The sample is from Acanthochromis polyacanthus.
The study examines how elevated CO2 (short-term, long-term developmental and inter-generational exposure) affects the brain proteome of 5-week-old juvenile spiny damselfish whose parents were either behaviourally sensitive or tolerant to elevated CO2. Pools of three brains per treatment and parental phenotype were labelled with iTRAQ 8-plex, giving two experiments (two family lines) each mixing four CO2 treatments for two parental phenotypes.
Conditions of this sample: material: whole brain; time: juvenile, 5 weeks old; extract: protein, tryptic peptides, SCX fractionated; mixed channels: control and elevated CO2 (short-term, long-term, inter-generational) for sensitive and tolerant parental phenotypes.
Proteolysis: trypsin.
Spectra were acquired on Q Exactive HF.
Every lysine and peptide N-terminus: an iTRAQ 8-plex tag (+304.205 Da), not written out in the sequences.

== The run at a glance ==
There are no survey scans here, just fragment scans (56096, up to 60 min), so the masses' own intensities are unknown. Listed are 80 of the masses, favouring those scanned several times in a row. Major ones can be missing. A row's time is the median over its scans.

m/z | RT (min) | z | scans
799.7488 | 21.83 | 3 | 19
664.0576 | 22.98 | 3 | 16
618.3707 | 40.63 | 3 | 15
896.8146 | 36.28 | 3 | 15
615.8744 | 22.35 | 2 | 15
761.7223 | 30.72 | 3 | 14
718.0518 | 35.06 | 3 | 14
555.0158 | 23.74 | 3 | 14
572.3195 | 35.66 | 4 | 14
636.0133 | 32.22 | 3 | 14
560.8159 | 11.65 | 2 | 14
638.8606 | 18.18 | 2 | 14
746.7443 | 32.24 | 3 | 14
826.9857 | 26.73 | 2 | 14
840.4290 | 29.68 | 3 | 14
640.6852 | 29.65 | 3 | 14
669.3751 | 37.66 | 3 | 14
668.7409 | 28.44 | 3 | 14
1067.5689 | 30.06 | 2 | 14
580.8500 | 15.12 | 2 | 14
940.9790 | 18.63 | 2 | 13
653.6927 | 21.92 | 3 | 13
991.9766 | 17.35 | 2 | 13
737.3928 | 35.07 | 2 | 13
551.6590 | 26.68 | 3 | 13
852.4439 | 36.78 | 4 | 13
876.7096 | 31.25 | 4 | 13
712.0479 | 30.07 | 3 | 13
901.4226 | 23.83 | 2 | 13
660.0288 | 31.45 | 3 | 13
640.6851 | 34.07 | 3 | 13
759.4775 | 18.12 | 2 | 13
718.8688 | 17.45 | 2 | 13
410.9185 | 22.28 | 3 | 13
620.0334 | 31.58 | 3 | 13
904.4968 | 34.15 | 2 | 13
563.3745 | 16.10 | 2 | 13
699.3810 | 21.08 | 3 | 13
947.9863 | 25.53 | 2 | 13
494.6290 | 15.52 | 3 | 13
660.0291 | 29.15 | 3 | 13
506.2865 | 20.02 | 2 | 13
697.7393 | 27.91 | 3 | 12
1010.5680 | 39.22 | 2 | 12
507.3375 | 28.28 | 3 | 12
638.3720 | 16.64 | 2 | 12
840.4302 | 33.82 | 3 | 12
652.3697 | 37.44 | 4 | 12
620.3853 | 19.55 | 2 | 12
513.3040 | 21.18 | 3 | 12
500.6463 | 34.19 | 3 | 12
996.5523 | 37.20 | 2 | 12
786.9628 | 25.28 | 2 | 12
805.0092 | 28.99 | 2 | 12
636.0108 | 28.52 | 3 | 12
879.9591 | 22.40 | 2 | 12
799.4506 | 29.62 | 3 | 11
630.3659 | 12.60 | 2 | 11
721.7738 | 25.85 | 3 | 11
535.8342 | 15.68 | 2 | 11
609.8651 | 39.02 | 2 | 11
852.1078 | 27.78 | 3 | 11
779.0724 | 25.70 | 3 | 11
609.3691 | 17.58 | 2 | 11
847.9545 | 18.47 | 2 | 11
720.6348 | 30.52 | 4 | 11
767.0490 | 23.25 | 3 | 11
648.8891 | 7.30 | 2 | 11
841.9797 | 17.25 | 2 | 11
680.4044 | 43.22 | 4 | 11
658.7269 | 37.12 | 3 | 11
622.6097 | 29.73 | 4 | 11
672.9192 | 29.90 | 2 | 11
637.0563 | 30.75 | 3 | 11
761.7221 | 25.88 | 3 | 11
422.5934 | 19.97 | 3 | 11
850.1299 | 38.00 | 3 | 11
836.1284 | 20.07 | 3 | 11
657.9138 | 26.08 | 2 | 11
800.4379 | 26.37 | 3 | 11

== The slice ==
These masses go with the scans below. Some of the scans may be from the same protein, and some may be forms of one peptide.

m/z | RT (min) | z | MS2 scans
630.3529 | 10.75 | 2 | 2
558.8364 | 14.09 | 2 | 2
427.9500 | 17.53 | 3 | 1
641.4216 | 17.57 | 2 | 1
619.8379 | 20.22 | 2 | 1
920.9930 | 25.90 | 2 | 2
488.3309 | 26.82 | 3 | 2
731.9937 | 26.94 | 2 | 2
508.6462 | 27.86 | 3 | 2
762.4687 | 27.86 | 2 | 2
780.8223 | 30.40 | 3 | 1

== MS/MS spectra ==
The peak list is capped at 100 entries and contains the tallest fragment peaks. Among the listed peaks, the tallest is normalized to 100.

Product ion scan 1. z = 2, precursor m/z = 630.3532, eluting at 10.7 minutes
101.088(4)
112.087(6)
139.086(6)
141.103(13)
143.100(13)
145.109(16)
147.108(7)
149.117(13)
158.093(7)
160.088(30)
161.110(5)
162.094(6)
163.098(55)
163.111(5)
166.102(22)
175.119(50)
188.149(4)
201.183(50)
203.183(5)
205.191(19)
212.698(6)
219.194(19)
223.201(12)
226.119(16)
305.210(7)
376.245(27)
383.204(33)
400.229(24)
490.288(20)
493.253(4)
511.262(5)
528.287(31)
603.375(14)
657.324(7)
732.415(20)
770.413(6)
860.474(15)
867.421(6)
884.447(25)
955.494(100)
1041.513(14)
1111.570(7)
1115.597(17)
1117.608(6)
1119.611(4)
Peptide: ANLEQPQR (99%)
Peaks accounted for: {"y1": 175.119, "y3": 400.229, "y4": 528.287, "y5": 657.324, "y6": 770.413, "y7": 884.447, "b1": 376.245, "b2": 490.288, "b3": 603.375, "b4": 732.415, "b5": 860.474, "y1-NH3": 158.093, "y3-NH3": 383.204, "y4-NH3": 511.262, "y7-NH3": 867.421, "Imm-R-NH3": 112.087, "whole tag": 305.210}

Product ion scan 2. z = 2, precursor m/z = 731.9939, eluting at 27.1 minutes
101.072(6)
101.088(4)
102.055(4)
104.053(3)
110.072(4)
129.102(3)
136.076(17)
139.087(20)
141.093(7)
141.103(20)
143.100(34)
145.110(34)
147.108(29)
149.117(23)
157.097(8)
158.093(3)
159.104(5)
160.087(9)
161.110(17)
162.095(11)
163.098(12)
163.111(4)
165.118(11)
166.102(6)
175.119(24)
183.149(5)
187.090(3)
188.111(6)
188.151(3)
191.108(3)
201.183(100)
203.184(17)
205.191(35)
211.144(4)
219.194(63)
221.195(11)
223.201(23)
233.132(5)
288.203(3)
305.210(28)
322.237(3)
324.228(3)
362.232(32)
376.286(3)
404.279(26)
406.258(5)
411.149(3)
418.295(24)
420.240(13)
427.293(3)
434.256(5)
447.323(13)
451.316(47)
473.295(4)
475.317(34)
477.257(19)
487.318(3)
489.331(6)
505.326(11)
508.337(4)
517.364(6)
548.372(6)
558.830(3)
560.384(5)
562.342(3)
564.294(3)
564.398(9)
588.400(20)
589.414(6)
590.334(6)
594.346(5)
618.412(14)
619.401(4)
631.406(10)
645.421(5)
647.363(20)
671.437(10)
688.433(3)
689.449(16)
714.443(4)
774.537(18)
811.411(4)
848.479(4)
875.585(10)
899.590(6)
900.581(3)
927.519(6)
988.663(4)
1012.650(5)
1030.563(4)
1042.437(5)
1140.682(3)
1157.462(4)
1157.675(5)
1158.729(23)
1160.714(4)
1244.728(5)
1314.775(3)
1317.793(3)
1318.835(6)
Peptide: GLITPIIK (99%)
Peaks accounted for: {"y1": 451.316, "y2": 564.398, "y4": 774.537, "y5": 875.585, "y6": 988.663, "b1": 362.232, "b2": 475.317, "b3": 588.400, "b4": 689.449, "b6": 899.590, "b4-H2O": 671.437, "a2": 447.323, "whole tag": 305.210}

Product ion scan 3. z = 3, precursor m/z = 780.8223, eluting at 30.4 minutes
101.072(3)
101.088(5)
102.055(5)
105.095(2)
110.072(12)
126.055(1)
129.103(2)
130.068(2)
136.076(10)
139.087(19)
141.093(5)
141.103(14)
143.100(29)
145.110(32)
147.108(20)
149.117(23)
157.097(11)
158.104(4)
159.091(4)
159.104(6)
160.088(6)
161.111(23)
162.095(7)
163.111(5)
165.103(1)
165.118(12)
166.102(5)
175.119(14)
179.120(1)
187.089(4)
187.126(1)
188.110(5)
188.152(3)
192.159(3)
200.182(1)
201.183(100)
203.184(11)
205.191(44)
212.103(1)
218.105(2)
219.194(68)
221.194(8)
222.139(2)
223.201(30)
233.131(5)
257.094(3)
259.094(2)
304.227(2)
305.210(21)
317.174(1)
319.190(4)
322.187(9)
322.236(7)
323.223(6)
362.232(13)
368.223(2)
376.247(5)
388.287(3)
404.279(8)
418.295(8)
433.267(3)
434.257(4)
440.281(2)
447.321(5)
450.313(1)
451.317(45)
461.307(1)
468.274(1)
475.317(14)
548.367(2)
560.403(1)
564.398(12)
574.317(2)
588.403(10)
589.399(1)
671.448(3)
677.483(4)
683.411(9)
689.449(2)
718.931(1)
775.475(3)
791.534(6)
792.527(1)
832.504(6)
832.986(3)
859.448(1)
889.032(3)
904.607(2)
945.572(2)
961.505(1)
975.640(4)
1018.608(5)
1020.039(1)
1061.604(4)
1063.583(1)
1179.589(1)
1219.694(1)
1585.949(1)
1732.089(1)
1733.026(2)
Peptide: GLITKEDALNLLK (99%)
Peaks accounted for: {"y1": 451.317, "y2": 564.398, "y3": 677.483, "y4": 791.534, "y5": 904.607, "y6": 975.640, "b1": 362.232, "b2": 475.317, "b3": 588.403, "b4": 689.449, "b7^2+": 683.411, "b8^2+": 718.931, "b9^2+": 775.475, "b10^2+": 832.504, "b11^2+": 889.032, "b12^2+": 945.572, "b4-H2O": 671.448, "a2": 447.321, "a3": 560.403, "Imm-E": 102.055, "whole tag": 305.210}

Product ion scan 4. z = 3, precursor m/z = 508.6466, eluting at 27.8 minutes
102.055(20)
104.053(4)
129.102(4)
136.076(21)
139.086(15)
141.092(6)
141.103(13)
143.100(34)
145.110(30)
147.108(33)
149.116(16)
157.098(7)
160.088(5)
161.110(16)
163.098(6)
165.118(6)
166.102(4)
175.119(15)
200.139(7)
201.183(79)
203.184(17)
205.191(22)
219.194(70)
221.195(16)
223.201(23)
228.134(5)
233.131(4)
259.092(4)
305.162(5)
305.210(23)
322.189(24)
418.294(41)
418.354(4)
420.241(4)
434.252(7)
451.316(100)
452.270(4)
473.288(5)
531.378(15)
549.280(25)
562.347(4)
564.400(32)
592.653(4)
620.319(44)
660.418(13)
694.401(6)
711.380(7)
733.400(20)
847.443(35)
Peptide: EDALNLLK (99%)
Peaks accounted for: {"y1": 451.316, "y2": 564.400, "b1": 434.252, "b2": 549.280, "b3": 620.319, "b4": 733.400, "b5": 847.443, "Imm-E": 102.055, "whole tag": 305.210}

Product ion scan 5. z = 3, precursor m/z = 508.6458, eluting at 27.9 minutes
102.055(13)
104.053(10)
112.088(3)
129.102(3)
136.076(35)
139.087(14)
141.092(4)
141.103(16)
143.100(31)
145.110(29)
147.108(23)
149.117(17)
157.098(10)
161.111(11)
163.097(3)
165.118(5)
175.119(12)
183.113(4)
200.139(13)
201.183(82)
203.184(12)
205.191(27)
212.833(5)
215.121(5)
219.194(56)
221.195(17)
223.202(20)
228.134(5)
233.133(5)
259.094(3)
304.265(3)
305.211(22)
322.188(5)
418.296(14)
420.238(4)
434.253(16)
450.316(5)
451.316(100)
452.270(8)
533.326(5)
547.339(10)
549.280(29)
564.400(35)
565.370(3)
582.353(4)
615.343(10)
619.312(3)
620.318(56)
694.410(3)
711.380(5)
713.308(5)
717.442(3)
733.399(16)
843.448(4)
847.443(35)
Same precursor as scan 4 and at about the same time. The peaks in common include that scan's b1, b2, b3, b4, b5, y1 and y2.
Peptide: EDALNLLK (99%)
Peaks accounted for: {"y1": 451.316, "y2": 564.400, "b1": 434.253, "b2": 549.280, "b3": 620.318, "b4": 733.399, "b5": 847.443, "Imm-E": 102.055, "whole tag": 305.211}

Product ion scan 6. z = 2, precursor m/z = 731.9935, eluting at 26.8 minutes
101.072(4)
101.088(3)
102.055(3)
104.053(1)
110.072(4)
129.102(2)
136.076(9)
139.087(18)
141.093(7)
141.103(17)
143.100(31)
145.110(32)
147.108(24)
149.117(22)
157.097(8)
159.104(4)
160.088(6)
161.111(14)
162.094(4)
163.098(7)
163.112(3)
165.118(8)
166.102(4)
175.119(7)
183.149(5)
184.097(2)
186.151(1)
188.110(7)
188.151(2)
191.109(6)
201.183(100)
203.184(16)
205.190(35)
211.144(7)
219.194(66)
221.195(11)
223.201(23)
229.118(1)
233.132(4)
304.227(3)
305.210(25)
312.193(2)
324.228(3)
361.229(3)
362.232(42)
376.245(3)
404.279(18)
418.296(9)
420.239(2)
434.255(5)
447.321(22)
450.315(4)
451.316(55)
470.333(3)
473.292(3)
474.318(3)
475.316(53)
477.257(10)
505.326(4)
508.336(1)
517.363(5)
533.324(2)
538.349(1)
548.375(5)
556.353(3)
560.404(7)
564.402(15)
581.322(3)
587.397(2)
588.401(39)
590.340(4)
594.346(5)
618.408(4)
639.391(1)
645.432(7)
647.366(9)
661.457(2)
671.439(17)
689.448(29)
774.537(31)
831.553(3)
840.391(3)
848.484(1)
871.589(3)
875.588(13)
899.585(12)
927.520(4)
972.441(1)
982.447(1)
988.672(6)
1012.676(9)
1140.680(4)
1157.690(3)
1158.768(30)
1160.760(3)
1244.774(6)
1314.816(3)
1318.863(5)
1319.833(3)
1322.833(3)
Same precursor as scan 2 and at about the same time. Shared peaks include scan 2's b3, b4, b6, y1, y2, y4, y5 and y6.
Peptide: GLITPIIK (99%)
Peaks accounted for: {"y1": 451.316, "y2": 564.402, "y4": 774.537, "y5": 875.588, "y6": 988.672, "b1": 362.232, "b2": 475.316, "b3": 588.401, "b4": 689.448, "b6": 899.585, "b7": 1012.676, "b4-H2O": 671.439, "a2": 447.321, "a3": 560.404, "a4": 661.457, "a6": 871.589, "int ITP": 312.193, "int PII": 324.228, "whole tag": 305.210}

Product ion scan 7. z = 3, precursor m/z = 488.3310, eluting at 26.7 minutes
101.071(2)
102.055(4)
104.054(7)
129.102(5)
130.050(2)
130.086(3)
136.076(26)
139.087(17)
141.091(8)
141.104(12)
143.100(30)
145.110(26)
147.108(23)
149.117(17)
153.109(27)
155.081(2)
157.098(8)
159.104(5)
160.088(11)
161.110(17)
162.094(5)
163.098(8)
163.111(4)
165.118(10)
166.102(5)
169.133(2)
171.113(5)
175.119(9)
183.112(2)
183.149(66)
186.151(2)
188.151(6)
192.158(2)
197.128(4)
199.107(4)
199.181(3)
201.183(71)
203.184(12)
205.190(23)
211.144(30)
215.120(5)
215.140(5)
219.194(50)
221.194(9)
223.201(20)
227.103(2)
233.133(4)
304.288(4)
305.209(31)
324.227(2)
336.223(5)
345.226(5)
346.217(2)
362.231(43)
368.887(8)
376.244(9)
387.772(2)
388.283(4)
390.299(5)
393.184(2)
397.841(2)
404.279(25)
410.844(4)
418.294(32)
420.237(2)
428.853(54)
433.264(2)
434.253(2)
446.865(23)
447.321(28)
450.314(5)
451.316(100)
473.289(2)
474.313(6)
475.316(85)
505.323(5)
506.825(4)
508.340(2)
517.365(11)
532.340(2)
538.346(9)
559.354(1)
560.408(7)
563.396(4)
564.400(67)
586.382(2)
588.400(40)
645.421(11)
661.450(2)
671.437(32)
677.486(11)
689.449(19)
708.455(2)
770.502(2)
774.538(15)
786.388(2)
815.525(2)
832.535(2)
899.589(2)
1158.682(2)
Same neutral mass as scan 6, at another charge and at about the same time. Shared peaks include that scan's b1, b2, b3, b4, b6, y1, y2 and y4.
Peptide: GLITPIIK (99%)
Peaks accounted for: {"y1": 451.316, "y2": 564.400, "y3": 677.486, "y4": 774.538, "y4^2+": 387.772, "b1": 362.231, "b2": 475.316, "b3": 588.400, "b4": 689.449, "b6": 899.589, "b4-H2O": 671.437, "a2": 447.321, "a3": 560.408, "a4": 661.450, "int PII": 324.227, "whole tag": 305.209}

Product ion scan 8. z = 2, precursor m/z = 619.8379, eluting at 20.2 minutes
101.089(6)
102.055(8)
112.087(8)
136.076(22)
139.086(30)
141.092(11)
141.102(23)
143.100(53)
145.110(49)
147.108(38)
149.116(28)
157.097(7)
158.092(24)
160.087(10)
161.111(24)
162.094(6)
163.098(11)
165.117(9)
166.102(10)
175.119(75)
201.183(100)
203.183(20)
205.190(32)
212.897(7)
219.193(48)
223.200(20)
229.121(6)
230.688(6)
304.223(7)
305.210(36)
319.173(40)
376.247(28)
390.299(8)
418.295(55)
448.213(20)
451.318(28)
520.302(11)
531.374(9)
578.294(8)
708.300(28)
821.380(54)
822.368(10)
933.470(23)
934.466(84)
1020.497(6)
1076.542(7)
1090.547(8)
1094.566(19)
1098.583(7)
Peptide: ILMEEGSR (98%)
Peaks accounted for: {"y1": 175.119, "y3": 319.173, "y4": 448.213, "y6": 708.300, "y7": 821.380, "b1": 418.295, "b2": 531.374, "y1-NH3": 158.092, "a1": 390.299, "Imm-E": 102.055, "Imm-R-NH3": 112.087, "whole tag": 305.210}

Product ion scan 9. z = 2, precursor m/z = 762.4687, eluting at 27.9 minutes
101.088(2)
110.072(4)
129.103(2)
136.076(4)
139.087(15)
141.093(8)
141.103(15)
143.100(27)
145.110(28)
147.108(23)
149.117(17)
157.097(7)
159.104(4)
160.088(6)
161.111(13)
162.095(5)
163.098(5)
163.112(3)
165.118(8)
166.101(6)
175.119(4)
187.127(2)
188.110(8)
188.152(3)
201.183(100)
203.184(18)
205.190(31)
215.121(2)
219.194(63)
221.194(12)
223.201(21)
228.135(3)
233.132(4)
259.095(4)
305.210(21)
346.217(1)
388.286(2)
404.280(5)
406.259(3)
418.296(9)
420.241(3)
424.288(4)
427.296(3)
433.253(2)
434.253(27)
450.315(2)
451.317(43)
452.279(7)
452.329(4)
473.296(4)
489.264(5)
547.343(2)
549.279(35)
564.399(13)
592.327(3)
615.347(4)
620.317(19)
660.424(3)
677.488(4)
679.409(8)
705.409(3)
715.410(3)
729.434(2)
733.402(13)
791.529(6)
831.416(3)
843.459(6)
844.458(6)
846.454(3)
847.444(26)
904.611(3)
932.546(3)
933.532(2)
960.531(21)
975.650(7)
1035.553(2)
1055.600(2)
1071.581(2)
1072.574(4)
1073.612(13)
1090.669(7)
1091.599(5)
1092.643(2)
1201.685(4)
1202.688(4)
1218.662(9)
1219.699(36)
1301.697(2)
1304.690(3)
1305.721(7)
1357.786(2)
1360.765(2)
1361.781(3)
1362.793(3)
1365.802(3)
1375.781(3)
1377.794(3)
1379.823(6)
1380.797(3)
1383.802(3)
Same neutral mass as scan 4, at another charge and at about the same time. Recurring here: that scan's b1, b2, b3, b4, b5, y1 and y2.
Peptide: EDALNLLK (99%)
Peaks accounted for: {"y1": 451.317, "y2": 564.399, "y3": 677.488, "y4": 791.529, "y5": 904.611, "y6": 975.650, "y7": 1090.669, "b1": 434.253, "b2": 549.279, "b3": 620.317, "b4": 733.402, "b5": 847.444, "b6": 960.531, "b7": 1073.612, "b7-H2O": 1055.600, "a1": 406.259, "a3": 592.327, "a4": 705.409, "whole tag": 305.210}

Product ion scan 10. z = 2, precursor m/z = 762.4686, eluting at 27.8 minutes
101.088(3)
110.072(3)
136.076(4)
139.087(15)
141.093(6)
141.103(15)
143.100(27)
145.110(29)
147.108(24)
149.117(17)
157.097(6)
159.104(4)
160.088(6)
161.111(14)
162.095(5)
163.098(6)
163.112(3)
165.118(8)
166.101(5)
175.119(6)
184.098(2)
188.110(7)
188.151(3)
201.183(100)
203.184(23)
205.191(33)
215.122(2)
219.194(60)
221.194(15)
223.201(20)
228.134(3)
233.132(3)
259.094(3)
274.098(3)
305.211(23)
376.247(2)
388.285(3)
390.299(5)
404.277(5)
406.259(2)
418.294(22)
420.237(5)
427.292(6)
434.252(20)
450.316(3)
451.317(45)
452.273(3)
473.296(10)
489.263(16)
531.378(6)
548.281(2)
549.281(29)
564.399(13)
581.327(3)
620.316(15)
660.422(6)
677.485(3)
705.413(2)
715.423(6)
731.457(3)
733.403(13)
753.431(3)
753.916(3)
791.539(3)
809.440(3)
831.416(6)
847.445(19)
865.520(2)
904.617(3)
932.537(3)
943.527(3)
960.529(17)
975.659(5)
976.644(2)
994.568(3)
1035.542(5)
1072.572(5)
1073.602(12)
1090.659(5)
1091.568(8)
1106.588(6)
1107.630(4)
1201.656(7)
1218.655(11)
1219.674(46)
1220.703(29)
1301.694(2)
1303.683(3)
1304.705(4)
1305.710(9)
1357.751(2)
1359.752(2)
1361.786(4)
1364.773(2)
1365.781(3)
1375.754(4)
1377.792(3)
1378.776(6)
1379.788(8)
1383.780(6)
Same precursor as scan 9 and at about the same time. Shared peaks include that scan's b7, y1, y2, y3, y4, y5, y6 and y7.
Peptide: EDALNLLK (99%)
Peaks accounted for: {"y1": 451.317, "y2": 564.399, "y3": 677.485, "y4": 791.539, "y5": 904.617, "y6": 975.659, "y7": 1090.659, "b1": 434.252, "b2": 549.281, "b3": 620.316, "b4": 733.403, "b5": 847.445, "b6": 960.529, "b7": 1073.602, "a1": 406.259, "a6": 932.537, "whole tag": 305.211}

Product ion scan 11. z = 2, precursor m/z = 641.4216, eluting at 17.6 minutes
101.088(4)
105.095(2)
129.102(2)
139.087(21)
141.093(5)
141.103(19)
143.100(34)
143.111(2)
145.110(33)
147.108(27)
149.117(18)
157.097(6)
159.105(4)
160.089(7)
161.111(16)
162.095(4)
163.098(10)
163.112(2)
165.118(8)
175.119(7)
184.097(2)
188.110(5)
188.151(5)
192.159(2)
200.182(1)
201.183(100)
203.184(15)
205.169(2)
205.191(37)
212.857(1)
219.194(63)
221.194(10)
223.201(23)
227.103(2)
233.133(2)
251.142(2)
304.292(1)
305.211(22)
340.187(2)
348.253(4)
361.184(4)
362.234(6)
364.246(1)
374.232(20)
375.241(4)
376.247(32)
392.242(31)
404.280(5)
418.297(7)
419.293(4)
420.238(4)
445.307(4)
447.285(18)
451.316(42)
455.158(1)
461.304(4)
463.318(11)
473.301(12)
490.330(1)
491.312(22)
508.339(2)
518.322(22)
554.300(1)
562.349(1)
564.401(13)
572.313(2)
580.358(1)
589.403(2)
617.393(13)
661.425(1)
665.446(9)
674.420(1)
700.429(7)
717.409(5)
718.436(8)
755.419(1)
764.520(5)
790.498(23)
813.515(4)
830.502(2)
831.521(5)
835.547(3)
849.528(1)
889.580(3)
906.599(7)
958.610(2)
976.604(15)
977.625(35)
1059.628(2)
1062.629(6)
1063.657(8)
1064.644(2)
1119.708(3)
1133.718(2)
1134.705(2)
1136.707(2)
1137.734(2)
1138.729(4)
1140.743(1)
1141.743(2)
Peptide: AAAVTLK (99%)
Peaks accounted for: {"y1": 451.316, "y2": 564.401, "y3": 665.446, "y4": 764.520, "y5": 835.547, "y6": 906.599, "b1": 376.247, "b2": 447.285, "b3": 518.322, "b4": 617.393, "b5": 718.436, "b6": 831.521, "b5-H2O": 700.429, "b6-H2O": 813.515, "a1": 348.253, "a2": 419.293, "a3": 490.330, "whole tag": 305.211}

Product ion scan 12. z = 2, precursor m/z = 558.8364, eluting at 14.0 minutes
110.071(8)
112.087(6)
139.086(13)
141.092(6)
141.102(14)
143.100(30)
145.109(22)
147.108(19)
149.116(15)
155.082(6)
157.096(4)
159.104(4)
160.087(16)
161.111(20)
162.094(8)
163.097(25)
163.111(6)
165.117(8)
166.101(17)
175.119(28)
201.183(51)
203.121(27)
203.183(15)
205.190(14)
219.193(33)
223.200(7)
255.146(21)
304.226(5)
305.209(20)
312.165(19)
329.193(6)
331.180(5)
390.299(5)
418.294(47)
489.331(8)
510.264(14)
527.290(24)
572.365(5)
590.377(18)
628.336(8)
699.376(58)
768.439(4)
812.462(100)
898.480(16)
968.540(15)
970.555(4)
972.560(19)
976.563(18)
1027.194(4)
Peptide: LATPTGPR (99%)
Peaks accounted for: {"y1": 175.119, "y3": 329.193, "y5": 527.290, "y6": 628.336, "y7": 699.376, "b1": 418.294, "b2": 489.331, "b3": 590.377, "y2-NH3": 255.146, "y3-NH3": 312.165, "y5-NH3": 510.264, "b3-H2O": 572.365, "a1": 390.299, "Imm-R-NH3": 112.087, "whole tag": 305.209}

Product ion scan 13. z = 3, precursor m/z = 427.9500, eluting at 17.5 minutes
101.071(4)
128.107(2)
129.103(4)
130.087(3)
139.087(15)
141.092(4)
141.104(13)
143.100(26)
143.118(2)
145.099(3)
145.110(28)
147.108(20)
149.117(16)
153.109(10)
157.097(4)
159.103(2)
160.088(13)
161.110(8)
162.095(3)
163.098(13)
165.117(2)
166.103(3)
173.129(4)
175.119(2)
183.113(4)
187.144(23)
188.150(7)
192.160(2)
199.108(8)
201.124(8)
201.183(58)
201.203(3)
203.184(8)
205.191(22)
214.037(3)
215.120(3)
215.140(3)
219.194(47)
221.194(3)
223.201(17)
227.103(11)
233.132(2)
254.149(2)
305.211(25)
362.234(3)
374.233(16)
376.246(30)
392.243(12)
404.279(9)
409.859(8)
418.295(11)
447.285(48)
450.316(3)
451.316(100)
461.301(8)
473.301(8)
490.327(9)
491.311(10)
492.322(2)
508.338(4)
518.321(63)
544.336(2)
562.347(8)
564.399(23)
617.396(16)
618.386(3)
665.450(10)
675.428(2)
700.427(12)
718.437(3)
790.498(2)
The same neutral mass as scan 11, in a different charge state and at about the same time. The peaks in common include scan 11's b1, b2, b3, b5, y1, y2 and y3.
Peptide: AAAVTLK (99%)
Peaks accounted for: {"y1": 451.316, "y2": 564.399, "y3": 665.450, "b1": 376.246, "b2": 447.285, "b3": 518.321, "b5": 718.437, "b5-H2O": 700.427, "a3": 490.327, "whole tag": 305.211}

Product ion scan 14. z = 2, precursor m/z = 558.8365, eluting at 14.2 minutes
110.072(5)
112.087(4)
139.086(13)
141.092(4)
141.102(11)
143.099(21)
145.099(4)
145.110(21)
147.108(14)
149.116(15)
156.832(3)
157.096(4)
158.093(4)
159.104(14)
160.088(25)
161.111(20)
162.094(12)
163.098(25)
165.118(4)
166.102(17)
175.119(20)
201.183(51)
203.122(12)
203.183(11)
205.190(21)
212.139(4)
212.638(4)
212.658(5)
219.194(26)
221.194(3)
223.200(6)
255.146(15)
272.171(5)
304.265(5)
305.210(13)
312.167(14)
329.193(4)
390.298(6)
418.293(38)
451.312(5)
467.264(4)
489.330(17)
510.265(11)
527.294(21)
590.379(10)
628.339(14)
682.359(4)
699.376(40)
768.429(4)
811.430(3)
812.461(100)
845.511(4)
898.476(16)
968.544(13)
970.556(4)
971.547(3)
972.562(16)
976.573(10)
The same precursor as scan 12 and at about the same time. The peaks in common include that scan's b1, b2, b3, y1, y3, y5, y6 and y7.
Peptide: LATPTGPR (99%)
Peaks accounted for: {"y1": 175.119, "y2": 272.171, "y3": 329.193, "y5": 527.294, "y6": 628.339, "y7": 699.376, "b1": 418.293, "b2": 489.330, "b3": 590.379, "b6": 845.511, "y1-NH3": 158.093, "y2-NH3": 255.146, "y3-NH3": 312.167, "y5-NH3": 510.265, "y7-NH3": 682.359, "a1": 390.298, "Imm-R-NH3": 112.087, "whole tag": 305.210}

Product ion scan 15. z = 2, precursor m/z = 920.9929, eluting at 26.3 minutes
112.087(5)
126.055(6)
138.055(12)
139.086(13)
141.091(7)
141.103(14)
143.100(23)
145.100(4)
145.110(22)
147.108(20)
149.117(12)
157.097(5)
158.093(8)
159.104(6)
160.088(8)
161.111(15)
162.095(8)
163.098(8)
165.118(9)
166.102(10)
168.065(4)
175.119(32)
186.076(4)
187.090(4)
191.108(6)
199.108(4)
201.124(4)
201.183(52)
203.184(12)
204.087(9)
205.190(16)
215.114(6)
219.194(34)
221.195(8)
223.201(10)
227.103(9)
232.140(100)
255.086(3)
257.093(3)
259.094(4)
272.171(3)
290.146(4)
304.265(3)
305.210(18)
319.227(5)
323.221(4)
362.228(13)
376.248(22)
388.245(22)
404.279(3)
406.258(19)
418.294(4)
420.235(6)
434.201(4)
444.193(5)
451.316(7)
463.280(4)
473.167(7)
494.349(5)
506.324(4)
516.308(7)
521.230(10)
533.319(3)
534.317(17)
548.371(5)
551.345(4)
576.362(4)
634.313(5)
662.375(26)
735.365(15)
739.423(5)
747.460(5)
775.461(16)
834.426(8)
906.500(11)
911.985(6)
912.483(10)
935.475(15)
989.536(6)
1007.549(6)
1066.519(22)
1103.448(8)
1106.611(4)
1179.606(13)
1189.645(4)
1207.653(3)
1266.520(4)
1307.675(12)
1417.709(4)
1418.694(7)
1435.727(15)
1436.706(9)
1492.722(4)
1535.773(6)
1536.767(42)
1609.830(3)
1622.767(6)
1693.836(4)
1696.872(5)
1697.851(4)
Peptide: TQQLMTVTLSSDGR (99%)
Peaks accounted for: {"y1": 175.119, "y2": 232.140, "y4": 434.201, "y5": 521.230, "y6": 634.313, "y7": 735.365, "y8": 834.426, "y9": 935.475, "y10": 1066.519, "y11": 1179.606, "y12": 1307.675, "y13": 1435.727, "b1": 406.258, "b2": 534.317, "b3": 662.375, "b4": 775.461, "b5": 906.500, "b6": 1007.549, "b7": 1106.611, "b8": 1207.653, "b12": 1609.830, "y1-NH3": 158.093, "y2-NH3": 215.114, "y13-H2O": 1417.709, "y13-NH3": 1418.694, "b2-H2O": 516.308, "b6-H2O": 989.536, "b8-H2O": 1189.645, "a2": 506.324, "a4": 747.460, "parent-H2O^2+": 911.985, "parent-NH3^2+": 912.483, "Imm-R-NH3": 112.087, "whole tag": 305.210}

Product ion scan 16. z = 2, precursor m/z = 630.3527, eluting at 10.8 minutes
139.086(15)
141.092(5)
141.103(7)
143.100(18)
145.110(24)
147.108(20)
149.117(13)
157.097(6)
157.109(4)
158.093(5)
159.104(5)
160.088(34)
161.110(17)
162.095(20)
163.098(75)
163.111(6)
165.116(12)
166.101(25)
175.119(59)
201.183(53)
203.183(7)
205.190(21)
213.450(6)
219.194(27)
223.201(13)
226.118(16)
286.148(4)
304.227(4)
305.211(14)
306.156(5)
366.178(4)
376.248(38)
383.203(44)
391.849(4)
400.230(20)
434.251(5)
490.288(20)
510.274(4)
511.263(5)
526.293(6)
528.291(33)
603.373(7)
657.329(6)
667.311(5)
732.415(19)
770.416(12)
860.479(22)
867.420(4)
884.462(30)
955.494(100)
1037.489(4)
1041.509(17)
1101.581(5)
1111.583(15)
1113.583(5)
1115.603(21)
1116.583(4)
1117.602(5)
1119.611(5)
Same precursor as scan 1 and at about the same time. Shared peaks include scan 1's b4, b5, y1, y3, y4, y5, y6 and y7.
Peptide: ANLEQPQR (99%)
Peaks accounted for: {"y1": 175.119, "y3": 400.230, "y4": 528.291, "y5": 657.329, "y6": 770.416, "y7": 884.462, "b1": 376.248, "b2": 490.288, "b3": 603.373, "b4": 732.415, "b5": 860.479, "y1-H2O": 157.109, "y1-NH3": 158.093, "y2-NH3": 286.148, "y3-NH3": 383.203, "y4-H2O": 510.274, "y4-NH3": 511.263, "y7-NH3": 867.420, "whole tag": 305.211}

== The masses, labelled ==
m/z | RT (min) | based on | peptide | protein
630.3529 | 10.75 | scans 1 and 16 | ANLEQPQR | Dihydrolipoamide acetyltransferase component of pyruvate dehydrogenase complex (A0A3Q1GUR3)
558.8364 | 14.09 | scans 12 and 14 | LATPTGPR | Dihydrolipoamide acetyltransferase component of pyruvate dehydrogenase complex (A0A3Q1GUR3)
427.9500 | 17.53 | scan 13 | AAAVTLK | Dihydrolipoamide acetyltransferase component of pyruvate dehydrogenase complex (A0A3Q1GUR3)
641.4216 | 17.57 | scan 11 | AAAVTLK | Dihydrolipoamide acetyltransferase component of pyruvate dehydrogenase complex (A0A3Q1GUR3)
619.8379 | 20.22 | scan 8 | ILMEEGSR | Dihydrolipoamide acetyltransferase component of pyruvate dehydrogenase complex (A0A3Q1GUR3)
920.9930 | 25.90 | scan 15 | TQQLMTVTLSSDGR | Dihydrolipoamide acetyltransferase component of pyruvate dehydrogenase complex (A0A3Q1GUR3)
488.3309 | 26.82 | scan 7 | GLITPIIK | Dihydrolipoamide acetyltransferase component of pyruvate dehydrogenase complex (A0A3Q1GUR3)
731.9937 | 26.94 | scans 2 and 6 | GLITPIIK | Dihydrolipoamide acetyltransferase component of pyruvate dehydrogenase complex (A0A3Q1GUR3)
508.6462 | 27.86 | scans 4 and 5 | EDALNLLK | Dihydrolipoamide acetyltransferase component of pyruvate dehydrogenase complex (A0A3Q1GUR3)
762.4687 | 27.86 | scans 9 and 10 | EDALNLLK | Dihydrolipoamide acetyltransferase component of pyruvate dehydrogenase complex (A0A3Q1GUR3)
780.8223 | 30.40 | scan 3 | GLITKEDALNLLK | Dihydrolipoamide acetyltransferase component of pyruvate dehydrogenase complex (A0A3Q1GUR3)

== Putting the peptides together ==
- Scans 1, 2, 3, 4, 5, 6, 7, 8, 9, 10, 11, 12, 13, 14, 15 and 16: 8 peptides of Dihydrolipoamide acetyltransferase component of pyruvate dehydrogenase complex (A0A3Q1GUR3). These scans cover residues 106-113, 197-217, 329-335, 366-373, 454-467 and 483-490 of its 494 residues.